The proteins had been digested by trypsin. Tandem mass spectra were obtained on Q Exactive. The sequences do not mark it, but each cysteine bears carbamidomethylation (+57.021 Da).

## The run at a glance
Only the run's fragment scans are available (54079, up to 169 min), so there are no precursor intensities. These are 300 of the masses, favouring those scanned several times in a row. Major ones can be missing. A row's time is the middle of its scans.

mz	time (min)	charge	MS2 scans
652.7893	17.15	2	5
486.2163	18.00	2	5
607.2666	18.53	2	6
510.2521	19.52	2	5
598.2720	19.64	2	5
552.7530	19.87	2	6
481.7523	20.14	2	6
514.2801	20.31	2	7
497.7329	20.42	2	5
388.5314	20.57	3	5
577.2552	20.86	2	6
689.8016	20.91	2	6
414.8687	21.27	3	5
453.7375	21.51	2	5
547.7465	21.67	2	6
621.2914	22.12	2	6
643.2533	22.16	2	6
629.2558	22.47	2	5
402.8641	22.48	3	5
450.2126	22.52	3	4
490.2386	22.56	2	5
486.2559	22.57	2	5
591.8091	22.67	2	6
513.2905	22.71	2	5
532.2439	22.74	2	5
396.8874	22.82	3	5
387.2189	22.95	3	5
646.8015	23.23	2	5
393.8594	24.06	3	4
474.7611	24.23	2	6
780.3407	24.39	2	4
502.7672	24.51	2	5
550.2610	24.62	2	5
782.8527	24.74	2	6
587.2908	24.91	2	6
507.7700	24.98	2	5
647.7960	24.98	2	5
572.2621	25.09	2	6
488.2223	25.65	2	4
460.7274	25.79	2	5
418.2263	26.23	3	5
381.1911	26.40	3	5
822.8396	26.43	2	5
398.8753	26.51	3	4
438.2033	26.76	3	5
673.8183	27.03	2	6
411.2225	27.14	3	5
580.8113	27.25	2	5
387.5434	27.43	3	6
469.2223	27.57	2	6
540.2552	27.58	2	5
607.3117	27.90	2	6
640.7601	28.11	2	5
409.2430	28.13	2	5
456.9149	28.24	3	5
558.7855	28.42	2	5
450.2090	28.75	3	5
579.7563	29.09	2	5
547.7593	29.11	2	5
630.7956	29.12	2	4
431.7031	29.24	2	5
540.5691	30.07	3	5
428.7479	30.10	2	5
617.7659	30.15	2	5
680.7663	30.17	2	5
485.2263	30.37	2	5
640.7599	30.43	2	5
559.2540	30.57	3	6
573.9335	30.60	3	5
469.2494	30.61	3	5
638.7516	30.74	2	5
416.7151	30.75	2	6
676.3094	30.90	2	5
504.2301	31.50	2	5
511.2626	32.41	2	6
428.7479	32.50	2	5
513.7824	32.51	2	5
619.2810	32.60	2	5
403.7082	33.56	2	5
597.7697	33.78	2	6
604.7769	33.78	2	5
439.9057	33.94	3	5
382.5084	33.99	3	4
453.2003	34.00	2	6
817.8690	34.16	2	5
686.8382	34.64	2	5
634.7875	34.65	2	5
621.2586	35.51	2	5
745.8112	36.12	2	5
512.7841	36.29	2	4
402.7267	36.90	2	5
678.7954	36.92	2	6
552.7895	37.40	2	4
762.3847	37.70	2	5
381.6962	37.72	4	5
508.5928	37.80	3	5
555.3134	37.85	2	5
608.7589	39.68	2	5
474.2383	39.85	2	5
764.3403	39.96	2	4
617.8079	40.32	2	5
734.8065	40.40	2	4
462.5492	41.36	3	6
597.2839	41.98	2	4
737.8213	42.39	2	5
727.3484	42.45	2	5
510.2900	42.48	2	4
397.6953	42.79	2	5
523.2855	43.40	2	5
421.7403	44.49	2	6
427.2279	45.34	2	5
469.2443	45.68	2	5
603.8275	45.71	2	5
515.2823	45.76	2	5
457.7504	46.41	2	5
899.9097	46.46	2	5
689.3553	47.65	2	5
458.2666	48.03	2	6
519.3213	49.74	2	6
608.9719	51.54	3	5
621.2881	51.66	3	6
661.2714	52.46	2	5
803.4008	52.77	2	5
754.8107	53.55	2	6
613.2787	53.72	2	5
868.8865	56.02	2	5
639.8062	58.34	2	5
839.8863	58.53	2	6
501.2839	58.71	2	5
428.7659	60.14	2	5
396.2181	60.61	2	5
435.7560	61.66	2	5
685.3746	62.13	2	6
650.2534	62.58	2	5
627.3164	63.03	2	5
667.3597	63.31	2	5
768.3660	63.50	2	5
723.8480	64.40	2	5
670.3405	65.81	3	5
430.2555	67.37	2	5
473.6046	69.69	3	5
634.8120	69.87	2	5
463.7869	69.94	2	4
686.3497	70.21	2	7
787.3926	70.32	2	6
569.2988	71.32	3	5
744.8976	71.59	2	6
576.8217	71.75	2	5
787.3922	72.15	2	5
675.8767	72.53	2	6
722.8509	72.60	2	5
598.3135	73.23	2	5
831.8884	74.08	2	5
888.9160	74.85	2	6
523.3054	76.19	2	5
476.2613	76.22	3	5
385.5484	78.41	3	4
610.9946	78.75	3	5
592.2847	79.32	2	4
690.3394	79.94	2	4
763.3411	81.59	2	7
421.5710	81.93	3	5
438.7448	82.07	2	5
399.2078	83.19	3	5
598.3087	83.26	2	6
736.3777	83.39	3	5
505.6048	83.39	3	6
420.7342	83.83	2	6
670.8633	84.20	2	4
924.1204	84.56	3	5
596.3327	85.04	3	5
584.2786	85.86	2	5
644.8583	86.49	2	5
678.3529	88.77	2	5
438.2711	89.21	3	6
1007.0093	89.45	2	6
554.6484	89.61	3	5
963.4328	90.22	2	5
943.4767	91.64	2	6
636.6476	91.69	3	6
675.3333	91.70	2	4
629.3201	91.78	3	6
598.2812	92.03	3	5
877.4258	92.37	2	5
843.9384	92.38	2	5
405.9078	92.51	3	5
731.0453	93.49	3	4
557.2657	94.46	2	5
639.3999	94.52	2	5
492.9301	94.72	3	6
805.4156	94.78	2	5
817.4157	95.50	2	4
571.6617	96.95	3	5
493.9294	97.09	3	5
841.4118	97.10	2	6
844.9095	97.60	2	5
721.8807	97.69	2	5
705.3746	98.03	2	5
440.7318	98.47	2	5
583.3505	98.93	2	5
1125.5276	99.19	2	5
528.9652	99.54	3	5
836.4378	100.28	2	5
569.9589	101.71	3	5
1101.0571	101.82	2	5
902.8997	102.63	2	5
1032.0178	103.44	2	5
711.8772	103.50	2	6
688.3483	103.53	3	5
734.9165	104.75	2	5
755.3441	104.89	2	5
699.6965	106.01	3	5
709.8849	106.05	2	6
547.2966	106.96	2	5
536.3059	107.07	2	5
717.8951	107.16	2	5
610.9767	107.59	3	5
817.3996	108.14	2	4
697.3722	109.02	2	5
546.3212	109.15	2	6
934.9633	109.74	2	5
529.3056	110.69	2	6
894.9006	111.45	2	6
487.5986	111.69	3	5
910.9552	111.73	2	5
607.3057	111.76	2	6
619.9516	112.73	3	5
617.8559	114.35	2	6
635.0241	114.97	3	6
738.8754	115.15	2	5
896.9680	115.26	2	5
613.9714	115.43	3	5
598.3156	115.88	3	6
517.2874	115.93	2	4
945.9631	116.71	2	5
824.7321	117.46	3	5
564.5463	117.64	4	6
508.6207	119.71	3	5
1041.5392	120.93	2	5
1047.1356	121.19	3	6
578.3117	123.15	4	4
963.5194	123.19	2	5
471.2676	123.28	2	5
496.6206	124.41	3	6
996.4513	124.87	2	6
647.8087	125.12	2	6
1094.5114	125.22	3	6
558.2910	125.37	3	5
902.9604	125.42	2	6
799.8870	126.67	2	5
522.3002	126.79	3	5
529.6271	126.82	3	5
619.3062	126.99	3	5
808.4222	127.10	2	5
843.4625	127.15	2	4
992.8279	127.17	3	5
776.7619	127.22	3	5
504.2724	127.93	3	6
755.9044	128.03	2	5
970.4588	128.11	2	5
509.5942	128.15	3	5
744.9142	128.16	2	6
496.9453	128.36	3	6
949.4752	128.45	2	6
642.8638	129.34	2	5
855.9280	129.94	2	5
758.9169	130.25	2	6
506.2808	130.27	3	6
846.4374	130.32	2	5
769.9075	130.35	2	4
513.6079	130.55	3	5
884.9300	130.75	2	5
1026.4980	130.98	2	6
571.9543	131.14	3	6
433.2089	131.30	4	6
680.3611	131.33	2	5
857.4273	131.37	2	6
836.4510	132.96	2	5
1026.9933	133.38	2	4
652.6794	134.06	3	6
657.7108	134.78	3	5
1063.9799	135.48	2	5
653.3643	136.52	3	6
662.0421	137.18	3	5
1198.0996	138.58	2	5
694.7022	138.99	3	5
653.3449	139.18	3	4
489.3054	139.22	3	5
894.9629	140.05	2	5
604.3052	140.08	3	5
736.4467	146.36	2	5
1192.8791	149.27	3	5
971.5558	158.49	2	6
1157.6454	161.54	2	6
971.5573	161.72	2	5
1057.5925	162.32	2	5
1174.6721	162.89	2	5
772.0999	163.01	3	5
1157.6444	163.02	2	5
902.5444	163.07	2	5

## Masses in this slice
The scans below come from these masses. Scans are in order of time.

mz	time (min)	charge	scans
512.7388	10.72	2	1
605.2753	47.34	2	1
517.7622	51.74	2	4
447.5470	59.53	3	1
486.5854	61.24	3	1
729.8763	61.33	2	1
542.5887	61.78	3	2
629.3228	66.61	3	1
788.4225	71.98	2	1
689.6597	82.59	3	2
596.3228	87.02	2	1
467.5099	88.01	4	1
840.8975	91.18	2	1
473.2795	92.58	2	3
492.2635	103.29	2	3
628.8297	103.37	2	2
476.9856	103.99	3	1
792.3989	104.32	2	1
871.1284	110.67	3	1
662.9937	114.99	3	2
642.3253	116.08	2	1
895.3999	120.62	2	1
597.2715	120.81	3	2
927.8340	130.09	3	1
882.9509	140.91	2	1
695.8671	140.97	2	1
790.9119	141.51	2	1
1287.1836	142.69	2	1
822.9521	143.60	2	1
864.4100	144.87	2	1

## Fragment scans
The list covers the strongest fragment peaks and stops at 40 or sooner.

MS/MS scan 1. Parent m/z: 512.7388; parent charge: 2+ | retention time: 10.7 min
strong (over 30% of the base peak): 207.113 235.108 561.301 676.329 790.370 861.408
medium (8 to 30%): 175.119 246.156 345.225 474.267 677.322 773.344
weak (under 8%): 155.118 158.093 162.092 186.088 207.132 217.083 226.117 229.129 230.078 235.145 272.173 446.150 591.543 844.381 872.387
Peaks accounted for: 207.113 is a_2 | 790.370 is y_7 | 561.301 is y_5 | 861.408 is y_8 | 676.329 is y_6 | 235.108 is b_2 | 175.119 is y_1 | 345.225 is y_3 | 773.344 is y_7-NH3 | 474.267 is y_4 | 246.156 is y_2 | 844.381 is y_8-NH3 | 230.078 is ND internal | 446.150 is NDSE internal | 229.129 is y_2-NH3 | 158.093 is y_1-NH3 | 217.083 is SE internal | 186.088 is AN internal
Call: YANDSEVAR
Match confidence: almost certain, 99%
Next best: none

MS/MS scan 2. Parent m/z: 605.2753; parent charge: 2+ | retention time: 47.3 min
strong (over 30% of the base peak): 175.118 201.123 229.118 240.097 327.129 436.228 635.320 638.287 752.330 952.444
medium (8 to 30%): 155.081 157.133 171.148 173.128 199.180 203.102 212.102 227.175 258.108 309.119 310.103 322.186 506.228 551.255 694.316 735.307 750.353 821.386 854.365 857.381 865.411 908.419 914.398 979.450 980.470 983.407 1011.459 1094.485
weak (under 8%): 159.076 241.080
Peaks accounted for: 752.330 is y_6 | 952.444 is y_8 | 327.129 is b_3-H2O | 638.287 is y_5 | 240.097 is b_2-H2O | 175.118 is y_1 | 436.228 is y_3 | 201.123 is SL internal | 735.307 is y_6-NH3 | 322.186 is y_2 | 258.108 is b_2 | 173.128 is SL-CO internal | 551.255 is y_4 | 865.411 is y_7 | 241.080 is b_2-NH3
Call: EQSLNSDNFR
Match confidence: almost certain, 99%
Next best: none

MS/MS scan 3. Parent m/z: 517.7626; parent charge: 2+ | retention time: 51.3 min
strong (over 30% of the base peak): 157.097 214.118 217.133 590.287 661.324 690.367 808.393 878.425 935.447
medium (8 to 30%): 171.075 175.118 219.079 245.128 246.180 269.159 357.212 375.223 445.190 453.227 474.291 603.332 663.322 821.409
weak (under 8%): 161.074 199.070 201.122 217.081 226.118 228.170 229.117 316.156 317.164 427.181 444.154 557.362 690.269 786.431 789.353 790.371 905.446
Peaks accounted for: 661.324 is y_6 | 808.393 is y_7 | 590.287 is y_5 | 175.118 is y_1 | 453.227 is y_8++ | 226.118 is b_3 | 905.446 is y_8
Call: GAPFASVNDR picked at isotope +1
Match confidence: highly likely, 90%
Next best: none

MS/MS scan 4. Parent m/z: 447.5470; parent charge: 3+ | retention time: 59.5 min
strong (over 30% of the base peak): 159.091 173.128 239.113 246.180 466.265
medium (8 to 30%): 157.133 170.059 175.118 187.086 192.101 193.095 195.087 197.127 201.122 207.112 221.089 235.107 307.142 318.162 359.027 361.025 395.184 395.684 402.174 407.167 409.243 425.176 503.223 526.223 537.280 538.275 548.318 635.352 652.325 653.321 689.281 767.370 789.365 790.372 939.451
Peaks accounted for: 159.091 is immonium W | 466.265 is y_4 | 246.180 is y_2 | 407.167 is WGY internal | 425.176 is HTAD internal | 689.281 is b_6 | 402.174 is b_3 | 409.243 is y_3 | 939.451 is y_8 | 503.223 is b_4 | 318.162 is y_5-NH3++ | 767.370 is y_6
Call: YTHTADWGYVK
Match confidence: almost certain, 98%
Next best: none

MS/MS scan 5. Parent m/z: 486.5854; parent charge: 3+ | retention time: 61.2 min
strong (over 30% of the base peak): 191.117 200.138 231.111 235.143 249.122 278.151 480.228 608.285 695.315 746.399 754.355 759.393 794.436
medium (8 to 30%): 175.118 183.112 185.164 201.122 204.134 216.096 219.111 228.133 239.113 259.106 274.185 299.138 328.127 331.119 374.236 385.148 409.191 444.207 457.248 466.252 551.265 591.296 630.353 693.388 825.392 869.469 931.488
Peaks accounted for: 235.143 is a_2 | 794.436 is y_8 | 693.388 is y_7 | 457.248 is y_9-H2O++ | 374.236 is y_4 | 931.488 is y_9 | 466.252 is y_9++
Call: VYYTHTGYVGGLK
Match confidence: highly likely, 90%
Next best: none

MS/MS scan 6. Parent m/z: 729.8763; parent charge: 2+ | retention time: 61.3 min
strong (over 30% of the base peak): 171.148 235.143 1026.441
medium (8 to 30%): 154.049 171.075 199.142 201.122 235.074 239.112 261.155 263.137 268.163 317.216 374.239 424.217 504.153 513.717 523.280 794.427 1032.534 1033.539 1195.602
Peaks accounted for: 235.143 is a_2 | 794.427 is y_8 | 1033.539 is y_10 iso1 | 263.137 is b_2 | 1032.534 is y_10 | 1195.602 is y_11 | 374.239 is y_4 | 317.216 is y_3
Call: VYYTHTGYVGGLK picked at isotope +1
Match confidence: highly likely, 90%
Next best: none

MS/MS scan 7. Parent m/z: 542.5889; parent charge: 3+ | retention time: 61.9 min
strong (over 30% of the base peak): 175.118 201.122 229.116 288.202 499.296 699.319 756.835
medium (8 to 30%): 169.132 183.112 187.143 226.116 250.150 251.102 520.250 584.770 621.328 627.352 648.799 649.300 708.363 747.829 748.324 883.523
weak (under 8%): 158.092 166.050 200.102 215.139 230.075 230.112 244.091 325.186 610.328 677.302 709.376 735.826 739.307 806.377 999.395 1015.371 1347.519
Peaks accounted for: 699.319 is y_12++ | 756.835 is y_13++ | 499.296 is y_4 | 175.118 is y_1 | 201.122 is a_2 | 229.116 is b_2 | 627.352 is y_5 | 748.324 is y_13-NH3++ | 584.770 is y_10++ | 520.250 is y_9++ | 747.829 is y_13-H2O++ | 226.116 is QP internal | 648.799 is y_11++ | 250.150 is y_4++ | 999.395 is b_9 | 158.092 is y_1-NH3 | 610.328 is y_5-NH3 | 230.112 is TQ internal | 244.091 is EGG internal | 325.186 is PQV internal
Call: IDTQEGGFEQPQVR plus a sodium ion in place of a proton (+21.982 Da), site not determined
Match confidence: highly likely, 90%
Next best: none

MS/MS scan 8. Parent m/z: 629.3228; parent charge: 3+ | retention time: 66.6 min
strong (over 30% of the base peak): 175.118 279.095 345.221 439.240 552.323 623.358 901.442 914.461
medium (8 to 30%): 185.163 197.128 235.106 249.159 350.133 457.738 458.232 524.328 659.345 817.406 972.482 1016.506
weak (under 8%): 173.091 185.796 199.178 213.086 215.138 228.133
Peaks accounted for: 914.461 is y_9 | 901.442 is b_8 | 552.323 is b_5 | 623.358 is b_6 | 345.221 is y_3 | 439.240 is b_4 | 175.118 is y_1 | 279.095 is YD internal | 817.406 is y_8 | 972.482 is b_9 | 659.345 is y_6 | 350.133 is AYD internal | 457.738 is y_9++ | 524.328 is a_5 | 235.106 is AY internal | 228.133 is NI internal
Call: RAPNIAYDAPGTQADGLR
Match confidence: almost certain, 99%
Next best: none

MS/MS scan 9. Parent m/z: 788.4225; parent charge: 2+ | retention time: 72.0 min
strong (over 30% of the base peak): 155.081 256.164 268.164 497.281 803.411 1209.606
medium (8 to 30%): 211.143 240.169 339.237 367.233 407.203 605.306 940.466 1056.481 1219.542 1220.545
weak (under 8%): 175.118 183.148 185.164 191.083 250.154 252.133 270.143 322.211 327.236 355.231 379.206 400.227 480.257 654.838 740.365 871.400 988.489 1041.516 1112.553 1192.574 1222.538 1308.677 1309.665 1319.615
Peaks accounted for: 1209.606 is y_11 | 268.164 is b_3 | 803.411 is y_7 | 155.081 is b_2 | 605.306 is y_11++ | 339.237 is a_4 | 240.169 is a_3 | 940.466 is y_8 | 211.143 is PI internal | 367.233 is b_4 | 407.203 is PATH internal | 1041.516 is y_9 | 1192.574 is y_11-NH3 | 654.838 is y_12++ | 1308.677 is y_12 | 183.148 is PI-CO internal | 175.118 is y_1 | 250.154 is b_3-H2O | 1112.553 is y_10 | 379.206 is y_3 | 252.133 is PAT-H2O internal | 270.143 is PAT internal
Call: GPIVPATHPNNVFGR
Match confidence: almost certain, 99%
Next best: none

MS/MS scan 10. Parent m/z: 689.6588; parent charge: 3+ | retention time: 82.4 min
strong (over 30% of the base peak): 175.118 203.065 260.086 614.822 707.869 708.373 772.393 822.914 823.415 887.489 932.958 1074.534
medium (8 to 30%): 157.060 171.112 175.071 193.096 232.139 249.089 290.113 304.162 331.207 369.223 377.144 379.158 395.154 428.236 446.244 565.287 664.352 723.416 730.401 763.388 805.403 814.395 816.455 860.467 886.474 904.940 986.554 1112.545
Peaks accounted for: 823.415 is y_15++ iso1 | 822.914 is y_15++ | 708.373 is y_13++ iso1 | 175.118 is y_1 | 772.393 is y_14++ | 260.086 is b_3 | 203.065 is b_2 | 707.869 is y_13++ | 932.958 is y_17++ | 614.822 is y_11++ | 175.071 is a_2 | 565.287 is y_10++ | 664.352 is y_12++ | 1112.545 is y_10-NH3 | 428.236 is y_3-H2O | 171.112 is GL internal | 814.395 is y_15-NH3++ | 446.244 is y_3 | 763.388 is y_14-H2O++
Call: SDGYTESVVGLGNINDRDR
Match confidence: highly likely, 90%
Next best: none

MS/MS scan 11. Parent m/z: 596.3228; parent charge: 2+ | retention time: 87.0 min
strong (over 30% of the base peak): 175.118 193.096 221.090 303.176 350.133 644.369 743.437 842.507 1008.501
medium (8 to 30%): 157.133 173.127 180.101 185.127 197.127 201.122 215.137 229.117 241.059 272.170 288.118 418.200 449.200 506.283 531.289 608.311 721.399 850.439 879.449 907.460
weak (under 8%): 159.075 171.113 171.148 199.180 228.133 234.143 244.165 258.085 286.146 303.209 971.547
Peaks accounted for: 303.176 is y_2 | 193.096 is a_2 | 743.437 is y_6 | 221.090 is b_2 | 644.369 is y_5 | 350.133 is b_3 | 175.118 is y_1 | 842.507 is y_7 | 531.289 is y_4 | 201.122 is EV-CO internal | 449.200 is b_4 | 229.117 is EV internal | 418.200 is y_3 | 971.547 is y_8 | 286.146 is y_2-NH3
Call: GYEVVLIDQR
Match confidence: almost certain, 99%
Next best: none

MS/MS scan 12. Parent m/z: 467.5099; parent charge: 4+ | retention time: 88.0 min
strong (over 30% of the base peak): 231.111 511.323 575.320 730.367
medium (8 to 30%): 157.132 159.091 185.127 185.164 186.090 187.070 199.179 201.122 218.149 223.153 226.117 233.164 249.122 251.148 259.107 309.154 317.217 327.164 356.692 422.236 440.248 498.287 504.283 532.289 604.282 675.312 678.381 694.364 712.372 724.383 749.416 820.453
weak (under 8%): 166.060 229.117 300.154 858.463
Peaks accounted for: 730.367 is y_6 | 712.372 is y_6-H2O | 440.248 is b_5 | 504.283 is y_4 | 422.236 is b_5-H2O | 858.463 is y_7
Call: LPAGTVEDLLKPENKDK
Match confidence: highly likely, 90%
Next best: none

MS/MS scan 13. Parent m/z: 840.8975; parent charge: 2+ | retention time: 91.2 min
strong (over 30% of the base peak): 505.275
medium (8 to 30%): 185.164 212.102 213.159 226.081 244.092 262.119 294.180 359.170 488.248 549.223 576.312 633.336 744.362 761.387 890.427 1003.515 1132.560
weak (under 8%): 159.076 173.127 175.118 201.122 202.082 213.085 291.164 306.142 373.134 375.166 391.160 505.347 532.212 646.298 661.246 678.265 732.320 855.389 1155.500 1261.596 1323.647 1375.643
Peaks accounted for: 505.275 is y_4 | 633.336 is y_6 | 1132.560 is y_10 | 262.119 is FN internal | 890.427 is y_8 | 1003.515 is y_9 | 761.387 is y_7 | 294.180 is y_2 | 212.102 is PN internal | 488.248 is y_4-NH3 | 244.092 is NE internal | 744.362 is y_7-NH3 | 359.170 is PNF internal | 576.312 is y_5 | 549.223 is b_5 | 226.081 is NE-H2O internal | 373.134 is NEE internal | 1375.643 is y_12 | 159.076 is b_2 | 1261.596 is y_11 | 391.160 is FNE internal | 661.246 is b_6-NH3 | 678.265 is b_6 | 306.142 is b_3
Call: SAFNEELEQGAPNFK
Match confidence: almost certain, 99%
Next best: none

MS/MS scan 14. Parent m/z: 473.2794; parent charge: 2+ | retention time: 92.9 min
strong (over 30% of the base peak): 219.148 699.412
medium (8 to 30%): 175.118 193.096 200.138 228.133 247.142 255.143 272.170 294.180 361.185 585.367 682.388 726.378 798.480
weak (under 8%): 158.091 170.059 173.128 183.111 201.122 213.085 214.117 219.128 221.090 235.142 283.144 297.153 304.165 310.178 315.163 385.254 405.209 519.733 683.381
Peaks accounted for: 699.412 is y_6 | 219.148 is a_2 | 255.143 is y_2-NH3 | 585.367 is y_5 | 247.142 is b_2 | 272.170 is y_2 | 361.185 is b_3 | 682.388 is y_6-NH3 | 175.118 is y_1 | 228.133 is y_4-NH3++ | 798.480 is y_7 | 297.153 is NLS-H2O internal | 385.254 is y_3 | 173.128 is LS-CO internal | 183.111 is LS-H2O internal | 214.117 is VN internal | 201.122 is LS internal | 158.091 is y_1-NH3 | 315.163 is NLS internal
Call: FVNLSLPR
Match confidence: almost certain, 99%
Next best: none

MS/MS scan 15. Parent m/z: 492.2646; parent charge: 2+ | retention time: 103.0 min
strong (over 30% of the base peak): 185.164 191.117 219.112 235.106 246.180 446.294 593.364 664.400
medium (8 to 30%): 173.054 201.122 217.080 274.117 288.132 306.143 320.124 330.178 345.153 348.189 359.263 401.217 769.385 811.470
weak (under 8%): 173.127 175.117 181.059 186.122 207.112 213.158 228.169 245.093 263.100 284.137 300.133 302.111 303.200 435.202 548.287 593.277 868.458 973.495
Peaks accounted for: 593.364 is y_5 | 664.400 is y_6 | 246.180 is y_2 | 235.106 is FS internal | 191.117 is FA-CO internal | 219.112 is FA internal | 446.294 is y_4 | 185.164 is IV-CO internal | 330.178 is FSI-H2O internal | 320.124 is b_3 | 306.143 is AFS internal | 173.054 is b_2 | 288.132 is AFS-H2O internal | 811.470 is y_7 | 201.122 is SI internal | 359.263 is y_3 | 348.189 is FSI internal | 207.112 is FS-CO internal | 228.169 is y_2-H2O | 213.158 is IV internal | 173.127 is SI-CO internal | 302.111 is b_3-H2O | 263.100 is DF internal
Call: GDFAFSIVK
Match confidence: almost certain, 99%
Next best: none

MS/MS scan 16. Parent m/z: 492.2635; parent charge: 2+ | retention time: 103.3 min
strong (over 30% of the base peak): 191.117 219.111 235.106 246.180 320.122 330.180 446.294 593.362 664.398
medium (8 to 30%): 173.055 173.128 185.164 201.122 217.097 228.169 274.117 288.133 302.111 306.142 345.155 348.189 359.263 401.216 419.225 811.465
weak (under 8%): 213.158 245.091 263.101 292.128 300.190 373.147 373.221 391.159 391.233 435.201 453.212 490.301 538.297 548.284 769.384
Same precursor as scan 15 and at about the same time. Shared peaks include that scan's b_2, b_3, y_2, y_3, y_4, y_5, y_6 and y_7.
Peaks accounted for: 593.362 is y_5 | 664.398 is y_6 | 246.180 is y_2 | 446.294 is y_4 | 191.117 is FA-CO internal | 330.180 is FSI-H2O internal | 235.106 is FS internal | 219.111 is FA internal | 320.122 is b_3 | 173.055 is b_2 | 306.142 is AFS internal | 288.133 is AFS-H2O internal | 811.465 is y_7 | 201.122 is SI internal | 348.189 is FSI internal | 359.263 is y_3 | 185.164 is IV-CO internal | 217.097 is FS-H2O internal | 173.128 is SI-CO internal | 419.225 is AFSI internal | 302.111 is b_3-H2O | 228.169 is y_2-H2O | 292.128 is a_3 | 391.159 is b_4 | 263.101 is DF internal | 213.158 is IV internal | 373.147 is b_4-H2O | 300.190 is SIV internal | 453.212 is FAFS internal
Call: GDFAFSIVK
Match confidence: almost certain, 99%
Next best: none

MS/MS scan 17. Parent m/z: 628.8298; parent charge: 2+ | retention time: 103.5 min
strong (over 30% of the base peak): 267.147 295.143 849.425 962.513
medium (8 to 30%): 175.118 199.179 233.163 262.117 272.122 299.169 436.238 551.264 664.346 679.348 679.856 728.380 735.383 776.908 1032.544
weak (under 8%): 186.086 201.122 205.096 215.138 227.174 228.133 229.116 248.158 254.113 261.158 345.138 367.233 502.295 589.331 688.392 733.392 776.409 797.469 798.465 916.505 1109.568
Peaks accounted for: 267.147 is a_2 | 295.143 is b_2 | 962.513 is y_9 | 849.425 is y_8 | 551.264 is y_5 | 735.383 is y_7 | 436.238 is y_4 | 664.346 is y_6 | 299.169 is LNA internal | 233.163 is FL-CO internal | 186.086 is NA internal | 248.158 is y_2 | 228.133 is LN internal | 261.158 is FL internal | 1109.568 is y_10 | 201.122 is ID-CO internal | 229.116 is ID internal
Call: FFLNAIDSTTK
Match confidence: almost certain, 99%
Next best: none

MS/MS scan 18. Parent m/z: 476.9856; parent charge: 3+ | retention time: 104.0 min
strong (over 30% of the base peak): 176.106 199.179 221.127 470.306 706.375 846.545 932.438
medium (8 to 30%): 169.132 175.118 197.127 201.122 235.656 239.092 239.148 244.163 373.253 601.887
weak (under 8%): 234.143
Peaks accounted for: 470.306 is y_4 | 846.545 is b_8 | 199.179 is a_2 | 235.656 is y_4++ | 169.132 is PV-CO internal | 175.118 is y_1 | 373.253 is y_3 | 601.887 is y_11++ | 197.127 is PV internal
Call: IIVRPLPGLPVVR
Match confidence: highly likely, 90%
Next best: none

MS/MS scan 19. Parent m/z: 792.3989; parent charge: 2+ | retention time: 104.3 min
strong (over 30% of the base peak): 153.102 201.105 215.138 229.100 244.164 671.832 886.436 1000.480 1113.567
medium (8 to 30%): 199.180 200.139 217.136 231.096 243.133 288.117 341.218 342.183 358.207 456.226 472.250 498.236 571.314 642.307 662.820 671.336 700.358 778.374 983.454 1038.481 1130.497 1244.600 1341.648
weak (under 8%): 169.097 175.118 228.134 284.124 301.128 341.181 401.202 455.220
Peaks accounted for: 229.100 is PM internal | 1000.480 is y_8 | 201.105 is PM-CO internal | 1113.567 is y_9 | 671.832 is y_11++ iso1 | 886.436 is y_7 | 244.164 is y_2 | 215.138 is a_2 | 671.336 is y_11++ | 700.358 is y_6 | 342.183 is PMI internal | 472.250 is y_4 | 1341.648 is y_11 | 243.133 is b_2 | 571.314 is y_5 | 456.226 is PMIN internal | 1244.600 is y_10 | 200.139 is IN-CO internal | 358.207 is y_3 | 983.454 is y_8-NH3 | 642.307 is PMINW internal | 662.820 is y_11-NH3++ | 341.181 is y_3-NH3 | 455.220 is y_4-NH3 | 301.128 is NW internal | 228.134 is IN internal
Call: LEPMINWEVNNPK
Match confidence: almost certain, 99%
Next best: none

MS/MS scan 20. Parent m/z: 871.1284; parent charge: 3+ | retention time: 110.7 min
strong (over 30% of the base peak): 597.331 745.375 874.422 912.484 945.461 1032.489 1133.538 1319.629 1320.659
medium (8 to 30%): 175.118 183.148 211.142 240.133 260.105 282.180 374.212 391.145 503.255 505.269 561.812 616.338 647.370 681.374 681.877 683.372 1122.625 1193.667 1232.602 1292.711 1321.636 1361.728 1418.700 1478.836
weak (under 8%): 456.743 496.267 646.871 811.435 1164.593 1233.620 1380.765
Peaks accounted for: 1133.538 is y_10 | 912.484 is b_8 | 1032.489 is y_9 | 874.422 is y_7 | 1319.629 is y_12 | 945.461 is y_8 | 597.331 is b_11++ | 745.375 is y_6 | 561.812 is b_10++ | 282.180 is PIA internal | 1193.667 is b_11 | 183.148 is PI-CO internal | 374.212 is y_3 | 616.338 is y_5 | 503.255 is y_4 | 1122.625 is b_10 | 1232.602 is y_11 | 681.877 is b_13-NH3++ | 1292.711 is b_12 | 175.118 is y_1 | 681.374 is b_13-H2O++ | 1418.700 is y_13 | 505.269 is b_9++ | 683.372 is b_6 | 1361.728 is b_13-H2O | 1478.836 is b_14 | 211.142 is PI internal | 811.435 is b_7 | 646.871 is b_12++ | 496.267 is b_9-H2O++ | 456.743 is b_8++
Call: RPTSLQQTPIAVSVTSAEEIEQAR
Match confidence: almost certain, 99%
Next best: none

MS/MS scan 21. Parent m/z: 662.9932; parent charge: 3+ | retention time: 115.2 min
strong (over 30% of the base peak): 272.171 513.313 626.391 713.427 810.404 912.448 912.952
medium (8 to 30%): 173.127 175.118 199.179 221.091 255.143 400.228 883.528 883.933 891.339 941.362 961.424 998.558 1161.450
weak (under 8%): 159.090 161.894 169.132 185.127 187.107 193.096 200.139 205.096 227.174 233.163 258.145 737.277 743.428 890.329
Peaks accounted for: -
Call: unassigned

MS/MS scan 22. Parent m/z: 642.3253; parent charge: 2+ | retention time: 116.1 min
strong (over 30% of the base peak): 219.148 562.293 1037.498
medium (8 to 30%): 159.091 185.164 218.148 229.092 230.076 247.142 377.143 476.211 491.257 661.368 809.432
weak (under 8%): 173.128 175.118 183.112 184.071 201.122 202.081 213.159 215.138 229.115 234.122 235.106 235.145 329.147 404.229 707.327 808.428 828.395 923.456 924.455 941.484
Peaks accounted for: 219.148 is a_2 | 1037.498 is y_9 | 562.293 is y_5 | 247.142 is b_2 | 491.257 is y_4 | 377.143 is NDF internal | 661.368 is y_6 | 159.091 is immonium W | 476.211 is b_4 | 218.148 is y_2 | 230.076 is ND internal | 404.229 is y_3 | 808.428 is y_7 | 923.456 is y_8 | 202.081 is ND-CO internal | 201.122 is y_2-NH3
Call: FVNDFVASWAK
Match confidence: almost certain, 99%
Next best: none

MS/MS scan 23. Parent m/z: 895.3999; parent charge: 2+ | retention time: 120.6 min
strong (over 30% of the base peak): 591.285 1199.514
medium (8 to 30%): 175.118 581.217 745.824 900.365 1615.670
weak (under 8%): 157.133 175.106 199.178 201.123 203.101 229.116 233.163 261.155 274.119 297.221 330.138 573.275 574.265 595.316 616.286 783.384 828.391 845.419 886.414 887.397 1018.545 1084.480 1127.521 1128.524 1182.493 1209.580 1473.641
Peaks accounted for: 591.285 is y_5 | 1199.514 is b_11 | 175.118 is y_1 | 581.217 is b_6 | 1615.670 is b_15 | 1209.580 is y_10 | 157.133 is a_2 | 573.275 is y_5-H2O | 1182.493 is b_11-NH3 | 574.265 is y_5-NH3 | 1084.480 is b_10 | 330.138 is y_3-NH3
Call: ALDSGDYLLNDPFGDR + a sodium ion in place of a proton (+21.982 Da) (site open)
Match confidence: about even, 40%
Next best: none

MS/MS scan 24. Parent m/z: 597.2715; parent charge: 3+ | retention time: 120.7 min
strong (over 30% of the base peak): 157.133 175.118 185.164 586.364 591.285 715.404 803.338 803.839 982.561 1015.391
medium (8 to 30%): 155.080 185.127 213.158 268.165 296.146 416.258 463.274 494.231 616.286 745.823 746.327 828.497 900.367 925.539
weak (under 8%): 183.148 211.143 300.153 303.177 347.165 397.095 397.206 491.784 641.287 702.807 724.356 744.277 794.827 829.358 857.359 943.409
Peaks accounted for: 591.285 is y_5 | 157.133 is a_2 | 803.839 is y_14++ iso1 | 803.338 is y_14++ | 175.118 is y_1 | 746.327 is y_13++ iso1 | 745.823 is y_13++ | 185.127 is b_2 | 494.231 is y_4 | 296.146 is y_5++ | 347.165 is y_3 | 300.153 is b_3 | 794.827 is y_14-NH3++ | 857.359 is b_8 | 397.095 is DSGD[Cation:Na] internal | 744.277 is b_7
Call: ALDSGDYLLNDPFGDR, carrying a sodium ion in place of a proton (+21.982 Da) at an undetermined site
Match confidence: highly likely, 90%
Next best: none

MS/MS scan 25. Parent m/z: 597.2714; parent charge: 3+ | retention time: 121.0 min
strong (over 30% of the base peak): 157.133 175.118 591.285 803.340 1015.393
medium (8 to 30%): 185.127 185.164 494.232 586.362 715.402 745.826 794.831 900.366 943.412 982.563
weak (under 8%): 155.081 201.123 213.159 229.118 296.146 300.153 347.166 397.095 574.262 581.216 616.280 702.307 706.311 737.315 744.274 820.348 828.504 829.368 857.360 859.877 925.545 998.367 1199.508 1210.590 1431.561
The same precursor as scan 24 and at about the same time. Recurring here: that scan's b_8, y_1, y_3, y_4, y_5, y_5++, y_13++ and y_14++.
Peaks accounted for: 591.285 is y_5 | 157.133 is a_2 | 803.340 is y_14++ | 175.118 is y_1 | 745.826 is y_13++ | 185.127 is b_2 | 494.232 is y_4 | 794.831 is y_14-NH3++ | 296.146 is y_5++ | 347.166 is y_3 | 581.216 is b_6 | 201.123 is LD-CO internal | 300.153 is b_3 | 820.348 is y_7 | 859.877 is y_15++ | 857.360 is b_8 | 397.095 is DSGD[Cation:Na] internal | 702.307 is y_12++ | 1199.508 is b_11 | 574.262 is y_5-NH3 | 744.274 is b_7 | 829.368 is a_8 | 706.311 is y_6 | 229.118 is LD internal | 737.315 is y_13-NH3++
Call: ALDSGDYLLNDPFGDR, carrying a sodium ion in place of a proton (+21.982 Da) at an undetermined site
Match confidence: highly likely, 90%
Next best: none

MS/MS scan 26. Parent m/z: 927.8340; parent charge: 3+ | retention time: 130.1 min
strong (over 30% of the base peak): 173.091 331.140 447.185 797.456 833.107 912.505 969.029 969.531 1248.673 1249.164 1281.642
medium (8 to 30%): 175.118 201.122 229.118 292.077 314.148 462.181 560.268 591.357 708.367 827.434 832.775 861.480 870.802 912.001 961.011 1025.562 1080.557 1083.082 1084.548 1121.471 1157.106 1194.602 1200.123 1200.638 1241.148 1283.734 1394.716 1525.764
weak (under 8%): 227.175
Peaks accounted for: 1249.164 is y_23++ iso1 | 969.531 is y_18++ iso1 | 797.456 is y_15++ | 833.107 is y_23+++ iso1 | 1248.673 is y_23++ | 447.185 is PSFD internal | 969.029 is y_18++ | 173.091 is b_2 | 912.505 is y_17++ iso1 | 832.775 is y_23+++ | 912.001 is y_17++ | 1083.082 is y_20++ | 1025.562 is y_19++ | 861.480 is y_16++ | 560.268 is PSFDI internal | 591.357 is y_11++ | 827.434 is b_8-H2O | 175.118 is y_1 | 1200.123 is y_22++
Call: TAIPSFDINTQPISDAATIVRPANLR
Match confidence: highly likely, 90%
Next best: none

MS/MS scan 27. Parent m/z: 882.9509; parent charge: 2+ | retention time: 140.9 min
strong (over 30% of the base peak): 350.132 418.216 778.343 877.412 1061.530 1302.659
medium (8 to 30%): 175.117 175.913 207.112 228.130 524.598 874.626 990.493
Peaks accounted for: 877.412 is y_8 | 418.216 is y_3 | 1061.530 is y_10 | 350.132 is b_3 | 778.343 is y_7 | 1302.659 is y_12 | 990.493 is y_9 | 207.112 is a_2 | 175.117 is y_1
Call: FSDLQLALVSASDGWR
Match confidence: almost certain, 99%
Next best: none

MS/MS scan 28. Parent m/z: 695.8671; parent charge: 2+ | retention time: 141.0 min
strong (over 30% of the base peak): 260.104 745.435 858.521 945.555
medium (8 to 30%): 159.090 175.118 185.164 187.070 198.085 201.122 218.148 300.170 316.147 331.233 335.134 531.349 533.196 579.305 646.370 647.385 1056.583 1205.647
Peaks accounted for: 945.555 is y_9 | 745.435 is y_7 | 260.104 is MQ internal | 858.521 is y_8 | 187.070 is b_2 | 531.349 is y_5 | 646.370 is y_6 | 218.148 is y_2 | 1056.583 is y_10-NH3 | 533.196 is b_5 | 331.233 is y_3 | 316.147 is DSL internal | 201.122 is y_2-NH3
Call: ADMQSIVDSLIAK
Match confidence: almost certain, 99%
Next best: none

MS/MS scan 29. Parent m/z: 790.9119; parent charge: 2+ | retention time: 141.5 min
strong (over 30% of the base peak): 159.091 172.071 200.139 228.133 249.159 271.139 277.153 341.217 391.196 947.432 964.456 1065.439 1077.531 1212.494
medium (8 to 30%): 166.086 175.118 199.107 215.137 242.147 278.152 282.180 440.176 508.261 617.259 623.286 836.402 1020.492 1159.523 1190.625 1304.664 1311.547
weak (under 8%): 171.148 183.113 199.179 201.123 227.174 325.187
Peaks accounted for: 249.159 is a_2 | 391.196 is b_3 | 200.139 is IN-CO internal | 228.133 is IN internal | 277.153 is b_2 | 341.217 is INL internal | 964.456 is y_8 | 1077.531 is y_9 | 947.432 is y_8-NH3 | 836.402 is y_7 | 1304.664 is y_11 | 278.152 is y_2 | 1190.625 is y_10 | 242.147 is LQ internal | 508.261 is y_4 | 623.286 is y_5 | 227.174 is LL internal | 199.179 is LL-CO internal
Call: YINLLQNVDMVMK
Match confidence: almost certain, 99%
Next best: none

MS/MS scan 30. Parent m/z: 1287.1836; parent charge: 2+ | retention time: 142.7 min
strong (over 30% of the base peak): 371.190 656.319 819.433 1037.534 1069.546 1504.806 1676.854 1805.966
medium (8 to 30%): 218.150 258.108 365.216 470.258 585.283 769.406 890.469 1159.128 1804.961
Peaks accounted for: 819.433 is y_8 | 1676.854 is y_17 | 656.319 is b_7 | 1037.534 is y_10 | 1069.546 is b_11 | 1504.806 is y_15 | 371.190 is b_4 | 1805.966 is y_18 iso1 | 769.406 is b_8 | 1804.961 is y_18 | 218.150 is y_2 | 470.258 is b_5 | 890.469 is y_9 | 365.216 is y_3 | 258.108 is b_3 | 585.283 is b_6
Call: AADLVDALKGDGPLTVFAPTNAAFAK
Match confidence: almost certain, 99%
Next best: none

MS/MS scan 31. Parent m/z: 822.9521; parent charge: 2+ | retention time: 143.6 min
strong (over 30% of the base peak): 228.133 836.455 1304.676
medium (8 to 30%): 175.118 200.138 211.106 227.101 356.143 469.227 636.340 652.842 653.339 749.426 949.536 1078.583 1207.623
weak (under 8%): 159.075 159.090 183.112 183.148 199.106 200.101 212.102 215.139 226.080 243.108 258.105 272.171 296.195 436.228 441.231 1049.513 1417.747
Peaks accounted for: 228.133 is b_2 | 1304.676 is y_11 | 836.455 is y_7 | 356.143 is PEE internal | 949.536 is y_8 | 227.101 is PE internal | 636.340 is y_5 | 1207.623 is y_10 | 175.118 is y_1 | 1078.583 is y_9 | 749.426 is y_6 | 653.339 is y_11++ iso1 | 469.227 is LPEE internal | 200.138 is a_2 | 211.106 is b_2-NH3 | 652.842 is y_11++ | 1417.747 is y_12 | 436.228 is y_3 | 199.106 is PE-CO internal
Call: INLPEEISISIFNR
Match confidence: almost certain, 99%
Next best: none

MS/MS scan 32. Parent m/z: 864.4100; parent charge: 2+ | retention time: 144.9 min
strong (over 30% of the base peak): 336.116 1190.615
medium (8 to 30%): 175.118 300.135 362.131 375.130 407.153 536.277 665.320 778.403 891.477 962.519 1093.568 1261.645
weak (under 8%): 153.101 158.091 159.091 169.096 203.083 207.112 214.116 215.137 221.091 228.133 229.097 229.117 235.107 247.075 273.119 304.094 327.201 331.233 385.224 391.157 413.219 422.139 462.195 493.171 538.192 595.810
Peaks accounted for: 1190.615 is y_10 | 336.116 is b_3 | 175.118 is y_1 | 778.403 is y_6 | 1261.645 is y_11 | 962.519 is y_8 | 665.320 is y_5 | 891.477 is y_7 | 375.130 is GDMA internal | 300.135 is MAP internal | 1093.568 is y_9 | 536.277 is y_4 | 304.094 is GDM internal | 413.219 is PMAI internal | 273.119 is y_2-NH3 | 538.192 is b_5 | 595.810 is y_10++ | 169.096 is AP internal | 221.091 is b_2 | 203.083 is b_2-H2O | 229.097 is PM internal | 247.075 is DM internal | 158.091 is y_1-NH3
Call: YGDMAPMAIIEFVDR
Match confidence: almost certain, 99%
Next best: none

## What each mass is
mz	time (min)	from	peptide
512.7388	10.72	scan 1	YANDSEVAR
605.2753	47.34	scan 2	EQSLNSDNFR
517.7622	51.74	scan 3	GAPFASVNDR picked at isotope +1
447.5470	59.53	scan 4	YTHTADWGYVK
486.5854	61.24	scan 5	VYYTHTGYVGGLK
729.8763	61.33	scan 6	VYYTHTGYVGGLK picked at isotope +1
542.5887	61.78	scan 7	IDTQEGGFEQPQVR with a sodium ion in place of a proton (+21.982 Da) (unlocalised)
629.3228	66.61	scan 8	RAPNIAYDAPGTQADGLR
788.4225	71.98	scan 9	GPIVPATHPNNVFGR
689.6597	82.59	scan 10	SDGYTESVVGLGNINDRDR
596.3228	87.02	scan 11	GYEVVLIDQR
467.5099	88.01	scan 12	LPAGTVEDLLKPENKDK
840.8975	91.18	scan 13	SAFNEELEQGAPNFK
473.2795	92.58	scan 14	FVNLSLPR
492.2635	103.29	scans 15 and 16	GDFAFSIVK
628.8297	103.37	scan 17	FFLNAIDSTTK
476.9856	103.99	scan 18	IIVRPLPGLPVVR
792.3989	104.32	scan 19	LEPMINWEVNNPK
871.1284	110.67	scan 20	RPTSLQQTPIAVSVTSAEEIEQAR
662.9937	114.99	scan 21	not assigned
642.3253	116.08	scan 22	FVNDFVASWAK
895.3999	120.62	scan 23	ALDSGDYLLNDPFGDR with a sodium ion in place of a proton (+21.982 Da) (unlocalised) (only a guess)
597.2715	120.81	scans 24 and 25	ALDSGDYLLNDPFGDR, carrying a sodium ion in place of a proton (+21.982 Da) at an undetermined site
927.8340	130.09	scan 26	TAIPSFDINTQPISDAATIVRPANLR
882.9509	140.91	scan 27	FSDLQLALVSASDGWR
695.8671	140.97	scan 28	ADMQSIVDSLIAK
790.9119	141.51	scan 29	YINLLQNVDMVMK
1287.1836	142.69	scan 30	AADLVDALKGDGPLTVFAPTNAAFAK
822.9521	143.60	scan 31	INLPEEISISIFNR
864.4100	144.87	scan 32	YGDMAPMAIIEFVDR